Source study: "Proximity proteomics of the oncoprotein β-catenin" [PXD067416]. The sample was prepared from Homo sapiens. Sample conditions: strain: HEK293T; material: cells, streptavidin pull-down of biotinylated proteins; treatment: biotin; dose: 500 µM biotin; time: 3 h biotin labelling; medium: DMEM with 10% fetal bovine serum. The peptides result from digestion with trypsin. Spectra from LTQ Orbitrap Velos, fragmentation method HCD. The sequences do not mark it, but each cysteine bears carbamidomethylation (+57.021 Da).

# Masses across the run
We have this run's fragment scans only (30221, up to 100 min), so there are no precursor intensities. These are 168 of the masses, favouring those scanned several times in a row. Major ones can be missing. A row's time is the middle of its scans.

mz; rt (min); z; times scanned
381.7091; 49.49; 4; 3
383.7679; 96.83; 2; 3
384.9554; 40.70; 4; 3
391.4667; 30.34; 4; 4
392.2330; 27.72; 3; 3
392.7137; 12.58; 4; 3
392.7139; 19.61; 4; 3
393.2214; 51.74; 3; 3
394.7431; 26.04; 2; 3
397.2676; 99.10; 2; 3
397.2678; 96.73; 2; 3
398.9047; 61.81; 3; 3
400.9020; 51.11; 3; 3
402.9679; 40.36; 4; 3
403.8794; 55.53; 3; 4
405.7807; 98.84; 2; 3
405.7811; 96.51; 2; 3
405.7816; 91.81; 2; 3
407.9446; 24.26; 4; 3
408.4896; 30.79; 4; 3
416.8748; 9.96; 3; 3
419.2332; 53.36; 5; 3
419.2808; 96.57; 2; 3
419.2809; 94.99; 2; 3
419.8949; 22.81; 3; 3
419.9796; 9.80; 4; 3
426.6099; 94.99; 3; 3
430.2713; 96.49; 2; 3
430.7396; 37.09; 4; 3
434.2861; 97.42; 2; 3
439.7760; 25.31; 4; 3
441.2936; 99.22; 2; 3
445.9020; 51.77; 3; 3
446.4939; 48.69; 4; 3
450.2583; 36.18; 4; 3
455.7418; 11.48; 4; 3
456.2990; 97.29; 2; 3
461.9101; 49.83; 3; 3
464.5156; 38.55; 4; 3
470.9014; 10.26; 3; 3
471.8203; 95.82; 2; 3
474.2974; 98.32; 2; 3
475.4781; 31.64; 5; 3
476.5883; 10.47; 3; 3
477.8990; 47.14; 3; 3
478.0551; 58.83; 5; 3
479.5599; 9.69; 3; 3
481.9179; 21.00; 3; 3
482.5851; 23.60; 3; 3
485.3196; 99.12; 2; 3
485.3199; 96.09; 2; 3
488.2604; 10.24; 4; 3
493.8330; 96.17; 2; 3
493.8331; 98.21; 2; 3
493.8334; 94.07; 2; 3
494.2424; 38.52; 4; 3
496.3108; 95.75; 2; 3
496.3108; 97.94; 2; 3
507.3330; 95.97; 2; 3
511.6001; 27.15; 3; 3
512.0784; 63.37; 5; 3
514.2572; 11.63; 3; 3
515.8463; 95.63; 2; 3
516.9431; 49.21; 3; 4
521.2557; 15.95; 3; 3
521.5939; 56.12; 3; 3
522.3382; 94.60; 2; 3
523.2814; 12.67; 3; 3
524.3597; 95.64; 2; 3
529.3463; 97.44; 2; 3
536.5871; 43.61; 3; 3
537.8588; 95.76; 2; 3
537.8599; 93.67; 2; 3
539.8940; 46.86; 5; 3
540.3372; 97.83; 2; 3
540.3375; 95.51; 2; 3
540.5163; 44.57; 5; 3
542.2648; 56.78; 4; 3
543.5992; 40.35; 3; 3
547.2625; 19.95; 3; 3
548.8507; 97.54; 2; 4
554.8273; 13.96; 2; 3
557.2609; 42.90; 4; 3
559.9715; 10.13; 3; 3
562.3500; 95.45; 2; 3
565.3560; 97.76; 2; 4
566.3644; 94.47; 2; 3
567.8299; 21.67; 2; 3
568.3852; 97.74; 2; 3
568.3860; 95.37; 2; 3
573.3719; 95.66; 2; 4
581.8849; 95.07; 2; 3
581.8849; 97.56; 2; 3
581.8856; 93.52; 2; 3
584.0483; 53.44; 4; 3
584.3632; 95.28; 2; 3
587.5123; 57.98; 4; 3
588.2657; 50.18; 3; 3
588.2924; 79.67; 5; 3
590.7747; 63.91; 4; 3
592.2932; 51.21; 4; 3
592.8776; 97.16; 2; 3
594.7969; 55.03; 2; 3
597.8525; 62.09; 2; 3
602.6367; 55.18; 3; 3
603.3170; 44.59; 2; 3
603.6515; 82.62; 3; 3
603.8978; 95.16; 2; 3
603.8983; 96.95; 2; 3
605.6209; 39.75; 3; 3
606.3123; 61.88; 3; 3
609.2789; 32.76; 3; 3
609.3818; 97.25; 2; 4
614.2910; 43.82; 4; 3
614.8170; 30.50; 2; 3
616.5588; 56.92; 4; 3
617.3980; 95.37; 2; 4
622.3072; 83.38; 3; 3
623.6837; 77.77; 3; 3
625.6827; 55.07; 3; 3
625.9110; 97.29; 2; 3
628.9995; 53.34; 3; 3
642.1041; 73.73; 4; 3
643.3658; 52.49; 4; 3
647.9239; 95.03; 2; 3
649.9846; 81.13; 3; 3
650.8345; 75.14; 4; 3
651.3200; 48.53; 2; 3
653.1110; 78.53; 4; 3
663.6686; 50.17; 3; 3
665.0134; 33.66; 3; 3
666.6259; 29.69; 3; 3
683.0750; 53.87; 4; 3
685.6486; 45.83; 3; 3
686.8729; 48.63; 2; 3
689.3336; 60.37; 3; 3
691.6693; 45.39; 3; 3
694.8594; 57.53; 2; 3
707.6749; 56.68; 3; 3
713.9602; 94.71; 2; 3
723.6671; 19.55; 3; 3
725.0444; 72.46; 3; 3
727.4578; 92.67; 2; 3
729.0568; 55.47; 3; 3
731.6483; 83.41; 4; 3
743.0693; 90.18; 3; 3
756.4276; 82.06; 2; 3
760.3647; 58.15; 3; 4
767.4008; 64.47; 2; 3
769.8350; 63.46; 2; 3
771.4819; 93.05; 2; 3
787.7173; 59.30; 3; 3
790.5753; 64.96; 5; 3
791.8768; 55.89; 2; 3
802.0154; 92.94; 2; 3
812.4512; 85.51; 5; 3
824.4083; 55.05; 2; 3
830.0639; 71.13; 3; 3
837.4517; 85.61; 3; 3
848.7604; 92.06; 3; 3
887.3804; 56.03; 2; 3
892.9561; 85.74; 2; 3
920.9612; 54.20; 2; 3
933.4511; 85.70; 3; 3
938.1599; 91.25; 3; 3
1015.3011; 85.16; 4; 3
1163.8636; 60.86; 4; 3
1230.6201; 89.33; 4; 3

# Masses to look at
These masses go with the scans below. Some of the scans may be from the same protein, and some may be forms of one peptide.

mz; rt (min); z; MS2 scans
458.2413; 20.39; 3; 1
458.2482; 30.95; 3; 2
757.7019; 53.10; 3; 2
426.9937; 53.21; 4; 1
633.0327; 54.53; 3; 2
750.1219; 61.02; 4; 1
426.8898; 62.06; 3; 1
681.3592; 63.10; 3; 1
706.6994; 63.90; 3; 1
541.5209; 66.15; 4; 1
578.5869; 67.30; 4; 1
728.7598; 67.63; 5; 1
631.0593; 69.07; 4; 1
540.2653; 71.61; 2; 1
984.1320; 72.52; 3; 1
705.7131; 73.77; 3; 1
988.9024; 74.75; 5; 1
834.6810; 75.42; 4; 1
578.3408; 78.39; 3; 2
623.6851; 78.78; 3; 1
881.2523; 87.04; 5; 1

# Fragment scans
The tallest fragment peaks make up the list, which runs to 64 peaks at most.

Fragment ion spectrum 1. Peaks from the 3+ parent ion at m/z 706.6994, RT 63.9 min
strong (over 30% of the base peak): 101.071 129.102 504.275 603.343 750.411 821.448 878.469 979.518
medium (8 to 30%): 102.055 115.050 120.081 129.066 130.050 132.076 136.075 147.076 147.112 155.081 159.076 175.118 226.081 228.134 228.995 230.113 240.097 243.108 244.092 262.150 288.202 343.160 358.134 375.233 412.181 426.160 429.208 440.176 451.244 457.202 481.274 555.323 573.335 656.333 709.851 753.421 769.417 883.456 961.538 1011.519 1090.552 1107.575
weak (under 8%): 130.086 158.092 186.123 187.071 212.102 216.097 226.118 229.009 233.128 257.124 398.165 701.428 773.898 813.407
Leading candidate: GGENVKAINQQTGAFVEISR
Probability: 99%
Fragment matches:
101.071,imm(Q)
102.055,imm(E)
115.050,b2
120.081,imm(F)
129.066,int(GA)
158.092,y1-NH3
159.076,int(TG)
175.118,y1
187.071,int(GE)
212.102,int(QT-H2O)
216.097,a3
226.081,b3-H2O
228.134,int(IN)
230.113,int(QT)
243.108,int(NQ)
244.092,b3
257.124,int(QQ)
262.150,y2
343.160,int(ENV)
358.134,b4
375.233,y3
429.208,a5
440.176,b5-NH3
457.202,b5
504.275,y4
603.343,y5
656.333,b7
750.411,y6
769.417,b8
821.448,y7
878.469,y8
883.456,b9
979.518,y9
1011.519,b10
1090.552,y10-NH3
1107.575,y10

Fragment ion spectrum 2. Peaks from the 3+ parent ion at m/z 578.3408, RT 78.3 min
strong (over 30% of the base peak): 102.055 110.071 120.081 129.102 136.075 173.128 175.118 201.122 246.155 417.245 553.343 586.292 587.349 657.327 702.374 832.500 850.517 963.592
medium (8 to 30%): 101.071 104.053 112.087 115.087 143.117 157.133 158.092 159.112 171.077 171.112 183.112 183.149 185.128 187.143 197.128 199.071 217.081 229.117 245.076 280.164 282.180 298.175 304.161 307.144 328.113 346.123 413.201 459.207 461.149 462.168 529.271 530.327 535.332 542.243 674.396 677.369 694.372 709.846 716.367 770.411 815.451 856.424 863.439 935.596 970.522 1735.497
Leading candidate: RVPLSPLSLLAGPADAR
Probability: 99%
Fragment matches:
112.087,imm(R-NH3)
120.081,b2-NH3^2
158.092,y1-NH3
175.118,y1
246.155,y2
280.164,int(PLS-H2O)
298.175,int(PLS)
417.245,b8-NH3^2
529.271,y5
530.327,b10-NH3^2
535.332,b5-H2O
553.343,b5
586.292,y6
657.327,y7
770.411,y8
832.500,b8-H2O
850.517,b8
935.596,a9
963.592,b9
970.522,y10

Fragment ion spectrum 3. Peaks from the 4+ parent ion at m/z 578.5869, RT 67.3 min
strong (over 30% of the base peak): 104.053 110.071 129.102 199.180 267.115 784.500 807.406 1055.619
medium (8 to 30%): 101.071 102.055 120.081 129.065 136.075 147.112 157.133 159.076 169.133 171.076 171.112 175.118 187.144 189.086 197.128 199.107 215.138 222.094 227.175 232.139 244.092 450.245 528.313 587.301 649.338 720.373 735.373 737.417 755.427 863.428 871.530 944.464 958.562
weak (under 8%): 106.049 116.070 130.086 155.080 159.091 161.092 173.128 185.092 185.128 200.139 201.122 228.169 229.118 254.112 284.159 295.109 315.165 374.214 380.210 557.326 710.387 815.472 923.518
Leading candidate: VKLESPTVSTLTPSSPGKLLTR
Probability: 90%
Fragment matches:
102.055,imm(E)
175.118,y1
228.169,b2
528.313,y10^2
557.326,b5
737.417,b7-H2O
755.427,b7
784.500,y7
871.530,y8
923.518,b9-H2O
958.562,y9
1055.619,y10
Likely interfering peptide: ILAGDVETHAEMVHSAFQAQR, charge 4, m/z 578.29; its peaks: b2 227.175, y3 374.214, y5 649.338, y6 720.373, y7 807.406, y8 944.464

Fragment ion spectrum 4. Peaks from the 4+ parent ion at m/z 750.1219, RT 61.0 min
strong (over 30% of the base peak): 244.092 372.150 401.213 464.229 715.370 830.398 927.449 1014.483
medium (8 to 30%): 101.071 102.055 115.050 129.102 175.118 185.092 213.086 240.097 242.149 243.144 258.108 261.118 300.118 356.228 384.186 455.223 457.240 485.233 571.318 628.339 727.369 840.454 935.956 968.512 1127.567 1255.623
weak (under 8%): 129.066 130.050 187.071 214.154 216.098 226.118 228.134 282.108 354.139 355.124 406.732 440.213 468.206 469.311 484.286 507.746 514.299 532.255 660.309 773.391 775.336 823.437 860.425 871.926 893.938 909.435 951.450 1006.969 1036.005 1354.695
Leading candidate: GGEQINKIQQDSGCKVQISPDSGGLPER
Probability: 99%
Fragment matches:
101.071,imm(Q)
102.055,imm(E)
115.050,b2
175.118,y1
185.092,int(SP)
187.071,int(GE)
213.086,int(PD)
214.154,int(QI-CO)
216.098,a3
228.134,int(IN)
240.097,int(EQ-H2O)
242.149,int(QI)
243.144,int(NK)
244.092,b3
258.108,int(EQ)
282.108,int(SPD-H2O)
300.118,int(SPD)
354.139,b4-H2O
355.124,b4-NH3
356.228,int(INK)
372.150,b4
384.186,y3-NH3
401.213,y3
455.223,y9-H2O^2
457.240,a5
464.229,y9^2
468.206,b5-NH3
469.311,int(INKI)
484.286,int(QINK)
485.233,b5
507.746,y10^2
514.299,y4
571.318,y5
628.339,y6
715.370,y7
727.369,b7
830.398,y8
840.454,b8
871.926,b16^2
893.938,y17^2
909.435,y9-H2O
927.449,y9
935.956,b17^2
951.450,y18^2
968.512,b9
1006.969,y19-NH3^2
1014.483,y10
1036.005,b19^2
1127.567,y11
1255.623,y12
1354.695,y13

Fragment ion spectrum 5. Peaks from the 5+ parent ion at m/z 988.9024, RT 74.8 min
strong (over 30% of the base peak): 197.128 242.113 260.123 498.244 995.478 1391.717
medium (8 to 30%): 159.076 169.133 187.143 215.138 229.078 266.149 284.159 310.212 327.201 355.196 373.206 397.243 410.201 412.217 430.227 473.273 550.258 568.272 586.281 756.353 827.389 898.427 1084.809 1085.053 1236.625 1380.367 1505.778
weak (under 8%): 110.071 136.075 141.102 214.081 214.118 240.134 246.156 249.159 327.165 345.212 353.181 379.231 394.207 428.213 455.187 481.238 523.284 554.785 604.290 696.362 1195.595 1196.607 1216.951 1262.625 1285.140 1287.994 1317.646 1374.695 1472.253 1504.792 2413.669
Leading candidate: none found

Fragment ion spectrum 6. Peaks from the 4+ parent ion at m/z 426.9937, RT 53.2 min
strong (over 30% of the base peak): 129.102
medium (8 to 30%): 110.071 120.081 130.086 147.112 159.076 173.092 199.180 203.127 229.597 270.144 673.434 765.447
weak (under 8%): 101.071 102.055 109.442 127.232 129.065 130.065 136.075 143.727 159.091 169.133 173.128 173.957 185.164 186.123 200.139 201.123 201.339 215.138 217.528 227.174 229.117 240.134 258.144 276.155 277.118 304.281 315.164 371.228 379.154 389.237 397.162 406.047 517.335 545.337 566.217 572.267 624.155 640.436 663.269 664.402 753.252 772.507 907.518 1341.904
Leading candidate: LLDAKEQAATFKLEK
Probability: 99%
Fragment matches:
101.071,imm(Q)
102.055,imm(E)
120.081,imm(F)
129.102,y1-H2O
130.086,y1-NH3
147.112,y1
199.180,a2
227.174,b2
258.144,y2-H2O
276.155,y2
315.164,int(DAK)
371.228,y3-H2O
389.237,y3
517.335,y4
664.402,y5
765.447,y6
907.518,y8

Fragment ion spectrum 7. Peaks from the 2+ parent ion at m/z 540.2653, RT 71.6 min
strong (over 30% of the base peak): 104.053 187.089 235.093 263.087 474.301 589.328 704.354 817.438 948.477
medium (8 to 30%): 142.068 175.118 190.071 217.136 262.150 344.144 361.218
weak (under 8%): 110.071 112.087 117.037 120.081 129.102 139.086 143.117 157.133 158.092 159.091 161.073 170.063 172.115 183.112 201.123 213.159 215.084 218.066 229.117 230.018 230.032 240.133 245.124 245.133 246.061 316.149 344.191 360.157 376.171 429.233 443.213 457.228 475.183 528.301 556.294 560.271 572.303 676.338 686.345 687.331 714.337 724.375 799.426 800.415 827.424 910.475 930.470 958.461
Leading candidate: MMLDDIVSR
Probability: 99%
Fragment matches:
104.053,imm(M)
112.087,imm(R-NH3)
158.092,y1-NH3
175.118,y1
201.123,int(LD-CO)
213.159,int(IV)
217.136,int(ML-CO)
229.117,int(LD)
235.093,a2
245.124,y2-NH3
245.133,int(ML)
262.150,y2
263.087,b2
344.144,int(LDD)
344.191,y3-NH3
360.157,int(MLD)
361.218,y3
376.171,b3
443.213,int(DDIV)
457.228,int(LDDI)
474.301,y4
475.183,int(MLDD)
572.303,y5-NH3
589.328,y5
686.345,y6-H2O
687.331,y6-NH3
704.354,y6
799.426,y7-H2O
800.415,y7-NH3
817.438,y7
930.470,y8-H2O
948.477,y8

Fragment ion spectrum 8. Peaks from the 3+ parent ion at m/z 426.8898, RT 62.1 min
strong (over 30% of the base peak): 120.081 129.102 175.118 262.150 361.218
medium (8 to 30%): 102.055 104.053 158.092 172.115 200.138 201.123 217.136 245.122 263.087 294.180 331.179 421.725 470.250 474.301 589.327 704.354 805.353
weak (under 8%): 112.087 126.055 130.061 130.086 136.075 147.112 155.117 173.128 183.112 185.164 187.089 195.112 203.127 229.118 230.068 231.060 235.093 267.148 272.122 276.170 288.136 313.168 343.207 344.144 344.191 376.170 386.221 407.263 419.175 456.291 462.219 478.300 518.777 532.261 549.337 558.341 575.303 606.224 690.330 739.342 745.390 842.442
Relative to scan 7, this peptide measures about 199.13 Da heavier. Shared peaks include scan 7's y1, y2, y3, y4, y5 and y6. Moved by the same mass: that scan's b2 to 462.219 (b4 here), b3 to 575.303 (b5 here).
Leading candidate: AKMMLDDIVSR
Probability: 99%
Fragment matches:
104.053,imm(M)
112.087,imm(R-NH3)
158.092,y1-NH3
175.118,y1
183.112,b2-NH3
200.138,b2
201.123,int(LD-CO)
229.118,int(LD)
231.060,int(DD)
235.093,int(MM-CO)
245.122,y2-NH3
262.150,y2
263.087,int(MM)
313.168,b3-H2O
331.179,b3
343.207,y3-H2O
344.144,int(LDD)
344.191,y3-NH3
361.218,y3
376.170,int(MML)
456.291,y4-H2O
462.219,b4
474.301,y4
575.303,b5
589.327,y5
690.330,b6
704.354,y6
805.353,b7

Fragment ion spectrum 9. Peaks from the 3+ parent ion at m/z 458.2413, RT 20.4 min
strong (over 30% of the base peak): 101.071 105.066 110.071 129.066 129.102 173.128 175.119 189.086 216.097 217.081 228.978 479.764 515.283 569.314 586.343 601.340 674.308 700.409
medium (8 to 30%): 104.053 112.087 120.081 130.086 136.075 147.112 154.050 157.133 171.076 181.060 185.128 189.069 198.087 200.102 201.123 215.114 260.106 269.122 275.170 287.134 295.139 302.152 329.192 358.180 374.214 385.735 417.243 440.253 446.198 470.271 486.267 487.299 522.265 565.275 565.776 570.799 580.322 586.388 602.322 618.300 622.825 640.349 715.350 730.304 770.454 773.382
Leading candidate: GASQAGMLAPGTRR
Probability: 99%
Fragment matches:
101.071,a2
104.053,imm(M)
112.087,imm(R-NH3)
129.066,b2
175.119,y1
198.087,b3-H2O
216.097,b3
260.106,int(AGM)
269.122,int(ASQ-H2O)
287.134,int(ASQ)
302.152,int(GML)
329.192,y6^2
385.735,y7^2
479.764,y9^2
515.283,y10^2
569.314,y5-NH3
570.799,y11-NH3^2
586.343,y5
622.825,y12^2
640.349,y6-NH3
770.454,y7

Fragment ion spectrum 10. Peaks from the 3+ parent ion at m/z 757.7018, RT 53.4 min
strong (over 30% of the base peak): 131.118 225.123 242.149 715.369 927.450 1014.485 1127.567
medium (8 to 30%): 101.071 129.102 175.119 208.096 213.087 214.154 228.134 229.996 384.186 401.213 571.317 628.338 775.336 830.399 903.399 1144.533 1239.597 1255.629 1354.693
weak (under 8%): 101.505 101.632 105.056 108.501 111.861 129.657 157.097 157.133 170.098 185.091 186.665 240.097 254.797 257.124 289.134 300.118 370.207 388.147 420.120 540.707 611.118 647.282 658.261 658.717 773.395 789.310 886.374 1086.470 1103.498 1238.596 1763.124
Relative to scan 4, the neutral mass is about 726.37 Da lighter. The peaks in common include that scan's y6, y7, y8, y9, y10, y11, y12 and y13.
Leading candidate: IQQDSGCKVQISPDSGGLPER
Probability: 99%
Fragment matches:
101.071,imm(Q)
157.097,int(SP-CO)
175.119,y1
185.091,int(SP)
213.087,int(PD)
214.154,a2
225.123,b2-NH3
228.134,int(VQ)
242.149,b2
257.124,int(QQ)
289.134,int(CK)
300.118,int(SPD)
370.207,b3
384.186,y3-NH3
388.147,int(QDSG)
401.213,y3
420.120,int(DSGC)
571.317,y5
628.338,y6
715.369,y7
789.310,b7
830.399,y8
927.450,y9
1014.485,y10
1127.567,y11
1144.533,b10
1238.596,y12-NH3
1239.597,y12-NH3 iso1
1255.629,y12
1354.693,y13

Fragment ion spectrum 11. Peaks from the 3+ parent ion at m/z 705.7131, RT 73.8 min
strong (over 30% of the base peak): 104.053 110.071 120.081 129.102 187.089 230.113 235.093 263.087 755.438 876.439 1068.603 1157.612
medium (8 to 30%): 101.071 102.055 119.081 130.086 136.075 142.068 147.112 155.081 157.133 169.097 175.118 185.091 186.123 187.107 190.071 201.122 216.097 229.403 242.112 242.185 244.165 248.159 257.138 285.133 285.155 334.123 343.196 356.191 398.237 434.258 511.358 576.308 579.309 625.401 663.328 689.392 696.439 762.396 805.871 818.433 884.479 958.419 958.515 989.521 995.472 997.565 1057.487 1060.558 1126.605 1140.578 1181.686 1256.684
Leading candidate: MMANGILKVPAINVNDSVTK
Probability: 99%
Fragment matches:
104.053,imm(M)
129.102,y1-H2O
130.086,y1-NH3
147.112,y1
235.093,a2
248.159,y2
263.087,b2
285.155,int(NGI)
334.123,b3
356.191,int(ANGI)
398.237,int(NGIL)
434.258,y4
579.309,y11^2
663.328,y6
762.396,y7
876.439,y8
958.515,b9
989.521,y9
1060.558,y10
1126.605,b11
1140.578,y11-NH3
1157.612,y11
1256.684,y12

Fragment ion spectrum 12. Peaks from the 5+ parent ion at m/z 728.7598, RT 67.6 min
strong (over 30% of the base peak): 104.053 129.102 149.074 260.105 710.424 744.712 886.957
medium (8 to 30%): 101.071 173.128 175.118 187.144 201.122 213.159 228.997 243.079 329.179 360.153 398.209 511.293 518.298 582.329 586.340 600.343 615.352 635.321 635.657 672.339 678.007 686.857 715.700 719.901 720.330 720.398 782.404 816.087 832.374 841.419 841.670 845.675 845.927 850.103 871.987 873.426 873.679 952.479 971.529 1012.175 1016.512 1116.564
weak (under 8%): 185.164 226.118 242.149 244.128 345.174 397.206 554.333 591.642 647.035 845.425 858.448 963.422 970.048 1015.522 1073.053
Leading candidate: MQTDKPFDQTTISLQMGTNKGASQAGMLAPGTRR with an M+2 precursor
Probability: 80%
Lower-ranked matches: MQTDKPFDQ[Deamidated]TTISLQMGTNKGASQAGMLAPGTRR with an M+1 precursor - 5%
The extra dalton could be deamidation or an isotope peak.
Fragment matches (best match):
101.071,imm(Q)
104.053,imm(M)
173.128,int(IS-CO)
175.118,y1
201.122,int(IS)
226.118,int(APG)
242.149,int(LQ)
243.079,b2-NH3
244.128,int(DK)
260.105,b2
329.179,int(SLQ)
345.174,int(TDK)
360.153,int(PFD)
586.340,y5
591.642,y18^3
635.321,y19^3
635.657,y19^3 iso1
678.007,y20^3
686.857,y14^2
715.700,y21^3
744.712,y22^3
782.404,y23^3
816.087,y24^3
858.448,y17^2
886.957,y18^2
952.479,y19^2
963.422,b8
1012.175,y29^3
1016.512,y20^2
1073.053,y21^2
1116.564,y22^2

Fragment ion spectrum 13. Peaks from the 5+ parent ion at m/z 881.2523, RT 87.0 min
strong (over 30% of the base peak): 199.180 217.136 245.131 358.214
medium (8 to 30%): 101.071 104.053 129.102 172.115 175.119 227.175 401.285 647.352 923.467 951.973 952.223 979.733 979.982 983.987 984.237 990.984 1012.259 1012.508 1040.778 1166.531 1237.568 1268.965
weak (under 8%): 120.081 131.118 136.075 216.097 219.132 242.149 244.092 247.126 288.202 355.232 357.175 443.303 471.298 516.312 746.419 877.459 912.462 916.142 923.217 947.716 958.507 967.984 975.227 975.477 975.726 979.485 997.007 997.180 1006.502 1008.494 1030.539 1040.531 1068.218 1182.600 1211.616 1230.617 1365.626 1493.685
Leading candidate: MILIQDGSQNTNVDKPLRIIGDPYKVQQACEMVMDILR
Probability: 90%
Fragment matches:
101.071,imm(Q)
104.053,imm(M)
136.075,imm(Y)
175.119,y1
199.180,int(IL-CO)
216.097,int(SQ)
217.136,a2
227.175,int(IL)
242.149,int(IQ)
244.092,int(QD)
245.131,b2
288.202,y2
355.232,int(LIQ)
357.175,int(IQD)
358.214,b3
401.285,y3
443.303,a4
471.298,b4
516.312,y4
647.352,y5
746.419,y6
877.459,y7
958.507,y24^3
990.984,y16^2
1006.502,y8
1166.531,y9
1237.568,y10
1365.626,y11
1493.685,y12

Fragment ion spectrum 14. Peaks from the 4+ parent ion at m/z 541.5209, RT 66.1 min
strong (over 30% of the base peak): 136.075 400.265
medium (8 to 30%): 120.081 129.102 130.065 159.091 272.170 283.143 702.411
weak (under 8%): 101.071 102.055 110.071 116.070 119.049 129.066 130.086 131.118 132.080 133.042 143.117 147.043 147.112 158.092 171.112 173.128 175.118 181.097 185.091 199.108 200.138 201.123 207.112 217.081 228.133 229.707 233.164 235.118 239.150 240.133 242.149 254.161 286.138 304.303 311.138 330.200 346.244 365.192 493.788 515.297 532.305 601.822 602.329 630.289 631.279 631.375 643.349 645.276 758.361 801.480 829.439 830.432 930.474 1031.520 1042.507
Leading candidate: YFLNHIDQTTTWQDPRK
Probability: 99%
Fragment matches:
101.071,imm(Q)
110.071,imm(H)
120.081,imm(F)
129.102,y1-H2O
130.086,y1-NH3
136.075,imm(Y)
147.112,y1
159.091,imm(W)
200.138,int(LN-CO)
228.133,int(LN)
254.161,int(PR)
283.143,a2
311.138,b2
365.192,int(LNH)
400.265,y3
643.349,y5
930.474,y7
1031.520,y8

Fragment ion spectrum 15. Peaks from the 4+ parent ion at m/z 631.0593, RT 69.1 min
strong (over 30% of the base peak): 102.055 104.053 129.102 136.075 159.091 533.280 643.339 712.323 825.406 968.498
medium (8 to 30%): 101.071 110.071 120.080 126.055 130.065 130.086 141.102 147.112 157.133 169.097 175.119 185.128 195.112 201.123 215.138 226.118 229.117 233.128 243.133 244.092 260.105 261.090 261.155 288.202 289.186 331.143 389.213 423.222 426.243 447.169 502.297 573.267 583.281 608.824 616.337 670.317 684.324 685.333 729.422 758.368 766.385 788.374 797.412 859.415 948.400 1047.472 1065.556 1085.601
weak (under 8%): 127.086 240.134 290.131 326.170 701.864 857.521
Leading candidate: VEKSTNEAMEWMNNKLNLQNK
Probability: 99%
Fragment matches:
101.071,imm(Q)
102.055,imm(E)
104.053,imm(M)
129.102,y1-H2O
130.086,y1-NH3
147.112,y1
159.091,imm(W)
195.112,y3^2
201.123,a2
229.117,b2
261.155,y2
389.213,y3
447.169,int(MEW)
502.297,y4
608.824,y10^2
616.337,y5
701.864,y11^2
729.422,y6
766.385,y12^2
788.374,b7
857.521,y7
859.415,b8
1085.601,y9

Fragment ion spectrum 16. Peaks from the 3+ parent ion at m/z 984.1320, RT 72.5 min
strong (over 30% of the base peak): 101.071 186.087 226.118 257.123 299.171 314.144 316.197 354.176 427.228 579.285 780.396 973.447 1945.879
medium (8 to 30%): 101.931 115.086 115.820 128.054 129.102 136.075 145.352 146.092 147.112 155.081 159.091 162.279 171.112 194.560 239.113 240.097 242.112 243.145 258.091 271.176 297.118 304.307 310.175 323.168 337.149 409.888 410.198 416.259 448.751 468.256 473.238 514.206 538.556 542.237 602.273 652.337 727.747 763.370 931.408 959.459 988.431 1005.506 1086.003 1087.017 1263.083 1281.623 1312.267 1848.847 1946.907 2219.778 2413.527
Leading candidate: IGQQPQQPGAPPQQDYTKAWEEYYK
Probability: 90%
Fragment matches:
101.071,imm(Q)
129.102,y1-H2O
136.075,imm(Y)
147.112,y1
159.091,imm(W)
171.112,b2
226.118,int(PGA)
271.176,a3
299.171,b3
310.175,y2
314.144,int(GQQ)
323.168,int(PPQ)
354.176,int(QQP)
410.198,b4-NH3
427.228,b4
473.238,y3
579.285,int(PQQPGA)
602.273,y4
652.337,b6
763.370,b7-NH3
780.396,b7
973.447,y15^2
988.431,y7
1005.506,b10
1086.003,y18^2
1848.847,y14
1945.879,y15

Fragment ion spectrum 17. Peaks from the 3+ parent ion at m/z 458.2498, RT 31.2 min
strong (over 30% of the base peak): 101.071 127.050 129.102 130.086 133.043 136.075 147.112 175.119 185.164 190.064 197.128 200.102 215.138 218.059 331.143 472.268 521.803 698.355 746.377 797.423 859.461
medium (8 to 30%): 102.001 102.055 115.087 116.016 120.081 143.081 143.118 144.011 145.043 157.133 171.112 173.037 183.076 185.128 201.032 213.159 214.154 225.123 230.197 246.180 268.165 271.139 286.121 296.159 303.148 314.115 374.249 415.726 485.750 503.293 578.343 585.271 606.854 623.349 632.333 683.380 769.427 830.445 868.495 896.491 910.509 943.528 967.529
Leading candidate: CGLVIGR[Methyl]GGENVK
Probability: 75%
Lower-ranked matches: CGLVIGRGGE[Methyl]NVK - 10%
Same sequence; the site is what is uncertain.
Fragment matches (best match):
102.055,imm(E)
129.102,y1-H2O
130.086,y1-NH3
133.043,a1
147.112,y1
190.064,a2
218.059,b2
246.180,y2
303.148,a3
331.143,b3
415.726,y8^2
472.268,y9^2
521.803,y10^2
578.343,y11^2
606.854,y12^2
830.445,y8
943.528,y9

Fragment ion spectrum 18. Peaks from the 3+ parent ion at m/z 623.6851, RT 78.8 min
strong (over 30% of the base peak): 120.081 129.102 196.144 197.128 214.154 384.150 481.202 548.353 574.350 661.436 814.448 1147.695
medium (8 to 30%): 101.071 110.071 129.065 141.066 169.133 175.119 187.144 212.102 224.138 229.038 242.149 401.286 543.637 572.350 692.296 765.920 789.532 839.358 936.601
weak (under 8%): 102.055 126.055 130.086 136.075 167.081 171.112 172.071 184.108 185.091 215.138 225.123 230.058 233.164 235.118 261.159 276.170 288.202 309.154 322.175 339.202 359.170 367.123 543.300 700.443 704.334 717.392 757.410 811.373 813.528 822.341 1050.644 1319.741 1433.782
Leading candidate: QLPPNGDPNFKLFIIR
Probability: 99%
Fragment matches:
101.071,a1
120.081,imm(F)
172.071,int(NG)
175.119,y1
184.108,int(PN-CO)
212.102,int(PN)
214.154,a2
224.138,b2-H2O
225.123,b2-NH3
233.164,int(LF-CO)
242.149,b2
261.159,int(LF)
276.170,int(FK)
288.202,y2
309.154,int(PPN)
322.175,b3-NH3
339.202,b3
359.170,int(PNF)
384.150,int(PNGD)
401.286,y3
481.202,int(PPNGD)
543.300,y14^3
543.637,y14^3 iso1
548.353,y4
574.350,y9^2
661.436,y5
704.334,b7-H2O
717.392,y12^2
757.410,y13-NH3^2
765.920,y13^2
789.532,y6
814.448,y14^2
936.601,y7
1050.644,y8
1147.695,y9
1319.741,y11
1433.782,y12

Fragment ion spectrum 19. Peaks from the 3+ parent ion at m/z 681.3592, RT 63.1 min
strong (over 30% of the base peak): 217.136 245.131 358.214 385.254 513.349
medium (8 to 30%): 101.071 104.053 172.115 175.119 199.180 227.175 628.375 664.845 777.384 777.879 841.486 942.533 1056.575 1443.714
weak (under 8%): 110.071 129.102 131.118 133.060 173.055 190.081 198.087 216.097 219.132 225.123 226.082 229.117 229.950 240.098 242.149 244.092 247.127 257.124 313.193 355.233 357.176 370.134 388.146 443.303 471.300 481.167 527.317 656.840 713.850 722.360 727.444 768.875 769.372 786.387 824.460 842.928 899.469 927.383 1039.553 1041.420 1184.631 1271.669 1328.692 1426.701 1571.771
Compared with scan 13, the neutral mass is about 2360.17 Da lighter. The peaks in common include scan 13's b2, b3, b4 and y1.
Leading candidate: MILIQDGSQNTNVDKPLR
Probability: 99%
Fragment matches:
101.071,imm(Q)
104.053,imm(M)
173.055,int(DG)
175.119,y1
198.087,int(SQ-H2O)
199.180,int(IL-CO)
216.097,int(SQ)
217.136,a2
227.175,int(IL)
242.149,int(IQ)
244.092,int(QD)
245.131,b2
355.233,int(LIQ)
357.176,int(IQD)
358.214,b3
385.254,y3
388.146,int(QDGS)
443.303,a4
471.300,b4
513.349,y4
628.375,y5
664.845,y12^2
713.850,y13-NH3^2
722.360,y13^2
727.444,y6
777.384,y14-H2O^2
777.879,y14-NH3^2
786.387,y14^2
824.460,y7-NH3
841.486,y7
842.928,y15^2
899.469,y16^2
942.533,y8
1039.553,y9-NH3
1056.575,y9
1184.631,y10
1271.669,y11
1328.692,y12
1443.714,y13
1571.771,y14

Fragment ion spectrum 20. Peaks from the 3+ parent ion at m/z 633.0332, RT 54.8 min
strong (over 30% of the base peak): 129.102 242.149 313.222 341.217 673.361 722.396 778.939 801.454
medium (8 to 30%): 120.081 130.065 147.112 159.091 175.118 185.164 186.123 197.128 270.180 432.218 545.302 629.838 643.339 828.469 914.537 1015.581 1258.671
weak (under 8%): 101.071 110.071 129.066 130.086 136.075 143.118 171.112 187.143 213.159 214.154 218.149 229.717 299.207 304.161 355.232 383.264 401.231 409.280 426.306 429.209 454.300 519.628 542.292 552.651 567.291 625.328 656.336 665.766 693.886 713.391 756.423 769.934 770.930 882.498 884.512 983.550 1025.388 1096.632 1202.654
Leading candidate: AGLVIGKGGETIKQLQER
Probability: 99%
Fragment matches:
101.071,a2
129.066,b2
143.118,int(GL-CO)
171.112,int(GL)
175.118,y1
185.164,int(LV-CO)
186.123,int(GK)
213.159,int(LV)
214.154,a3
242.149,b3
270.180,int(GLV)
299.207,int(IGK)
304.161,y2
313.222,a4
341.217,b4
383.264,int(GLVI)
401.231,y6^2
426.306,a5
432.218,y3
454.300,b5
545.302,y4
552.651,y15^3
629.838,y11^2
656.336,y5-NH3
673.361,y5
693.886,y12^2
713.391,y13-H2O^2
722.396,y13^2
769.934,y14-H2O^2
778.939,y14^2
801.454,y6
828.469,y15^2
882.498,b10
914.537,y7
983.550,b11
1015.581,y8
1096.632,b12
1258.671,y11

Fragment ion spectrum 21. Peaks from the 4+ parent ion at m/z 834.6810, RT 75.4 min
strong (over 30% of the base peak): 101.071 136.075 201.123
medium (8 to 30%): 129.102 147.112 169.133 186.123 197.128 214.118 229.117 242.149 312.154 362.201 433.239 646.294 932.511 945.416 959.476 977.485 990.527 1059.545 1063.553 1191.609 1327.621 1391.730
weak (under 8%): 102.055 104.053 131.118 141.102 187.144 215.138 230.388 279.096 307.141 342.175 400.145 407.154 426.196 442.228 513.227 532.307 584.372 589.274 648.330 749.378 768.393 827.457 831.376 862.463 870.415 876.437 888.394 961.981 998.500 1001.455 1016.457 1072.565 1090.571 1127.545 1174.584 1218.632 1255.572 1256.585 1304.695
Leading candidate: DIYDQKLTLQPVDNSTISLQMGTNKVASQK
Probability: 90%
Fragment matches:
101.071,imm(Q)
104.053,imm(M)
129.102,y1-H2O
136.075,imm(Y)
147.112,y1
169.133,int(PV-CO)
187.144,int(LT-CO)
197.128,int(PV)
201.123,a2
215.138,int(LT)
229.117,b2
242.149,int(LQ)
279.096,int(YD)
312.154,int(PVD)
362.201,y3
407.154,int(YDQ)
426.196,int(PVDN)
433.239,y4
513.227,int(PVDNS)
532.307,y5
749.378,y21^3
876.437,b7
932.511,y9
959.476,b8-H2O
977.485,b8
1059.545,y20^2
1063.553,y10
1072.565,b9-H2O
1090.571,b9
1174.584,y11-NH3
1191.609,y11
1218.632,b10
1304.695,y12
1391.730,y13

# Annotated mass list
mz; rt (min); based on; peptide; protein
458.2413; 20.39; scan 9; GASQAGMLAPGTRR; CNN3
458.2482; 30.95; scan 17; CGLVIGR[Methyl]GGENVK (site uncertain); KHSRP
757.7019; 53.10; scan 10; IQQDSGCKVQISPDSGGLPER; KHSRP
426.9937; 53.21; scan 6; LLDAKEQAATFKLEK; DHX29
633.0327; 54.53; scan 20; AGLVIGKGGETIKQLQER; KHSRP (or a close relative)
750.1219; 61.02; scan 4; GGEQINKIQQDSGCKVQISPDSGGLPER; KHSRP
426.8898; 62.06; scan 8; AKMMLDDIVSR; KHSRP
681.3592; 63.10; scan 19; MILIQDGSQNTNVDKPLR; KHSRP
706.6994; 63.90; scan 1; GGENVKAINQQTGAFVEISR; KHSRP
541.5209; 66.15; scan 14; YFLNHIDQTTTWQDPRK; YAP1
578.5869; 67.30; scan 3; VKLESPTVSTLTPSSPGKLLTR; PYCR2
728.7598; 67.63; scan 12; MQTDKPFDQTTISLQMGTNKGASQAGMLAPGTRR with an M+2 precursor (uncertain); CNN3
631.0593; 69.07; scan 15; VEKSTNEAMEWMNNKLNLQNK; HSPA4
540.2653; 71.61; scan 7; MMLDDIVSR; KHSRP
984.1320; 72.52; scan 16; IGQQPQQPGAPPQQDYTKAWEEYYK; KHSRP
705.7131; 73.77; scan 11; MMANGILKVPAINVNDSVTK; AHCY
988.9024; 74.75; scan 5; unassigned; -
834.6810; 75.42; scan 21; DIYDQKLTLQPVDNSTISLQMGTNKVASQK; CNN3
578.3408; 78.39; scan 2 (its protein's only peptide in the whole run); RVPLSPLSLLAGPADAR; CRTC2 (rests on one peptide)
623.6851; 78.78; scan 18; QLPPNGDPNFKLFIIR; KHSRP
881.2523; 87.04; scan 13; MILIQDGSQNTNVDKPLRIIGDPYKVQQACEMVMDILR; KHSRP

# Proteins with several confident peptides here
- Scans 1, 4, 7, 8, 10, 13, 16, 17, 18, 19 and 20: 11 peptides of Far upstream element-binding protein 2 (KHSRP, Q92945). These scans cover residues 163-190, 204-214, 245-262, 267-304, 436-478 and 629-653 of its 711 residues. 1 of the peptides could also come from a close relative.
- Scans 9, 12 and 21: 3 peptides of Calponin-3 (CNN3, Q15417). These scans cover residues 193-256 of its 329 residues.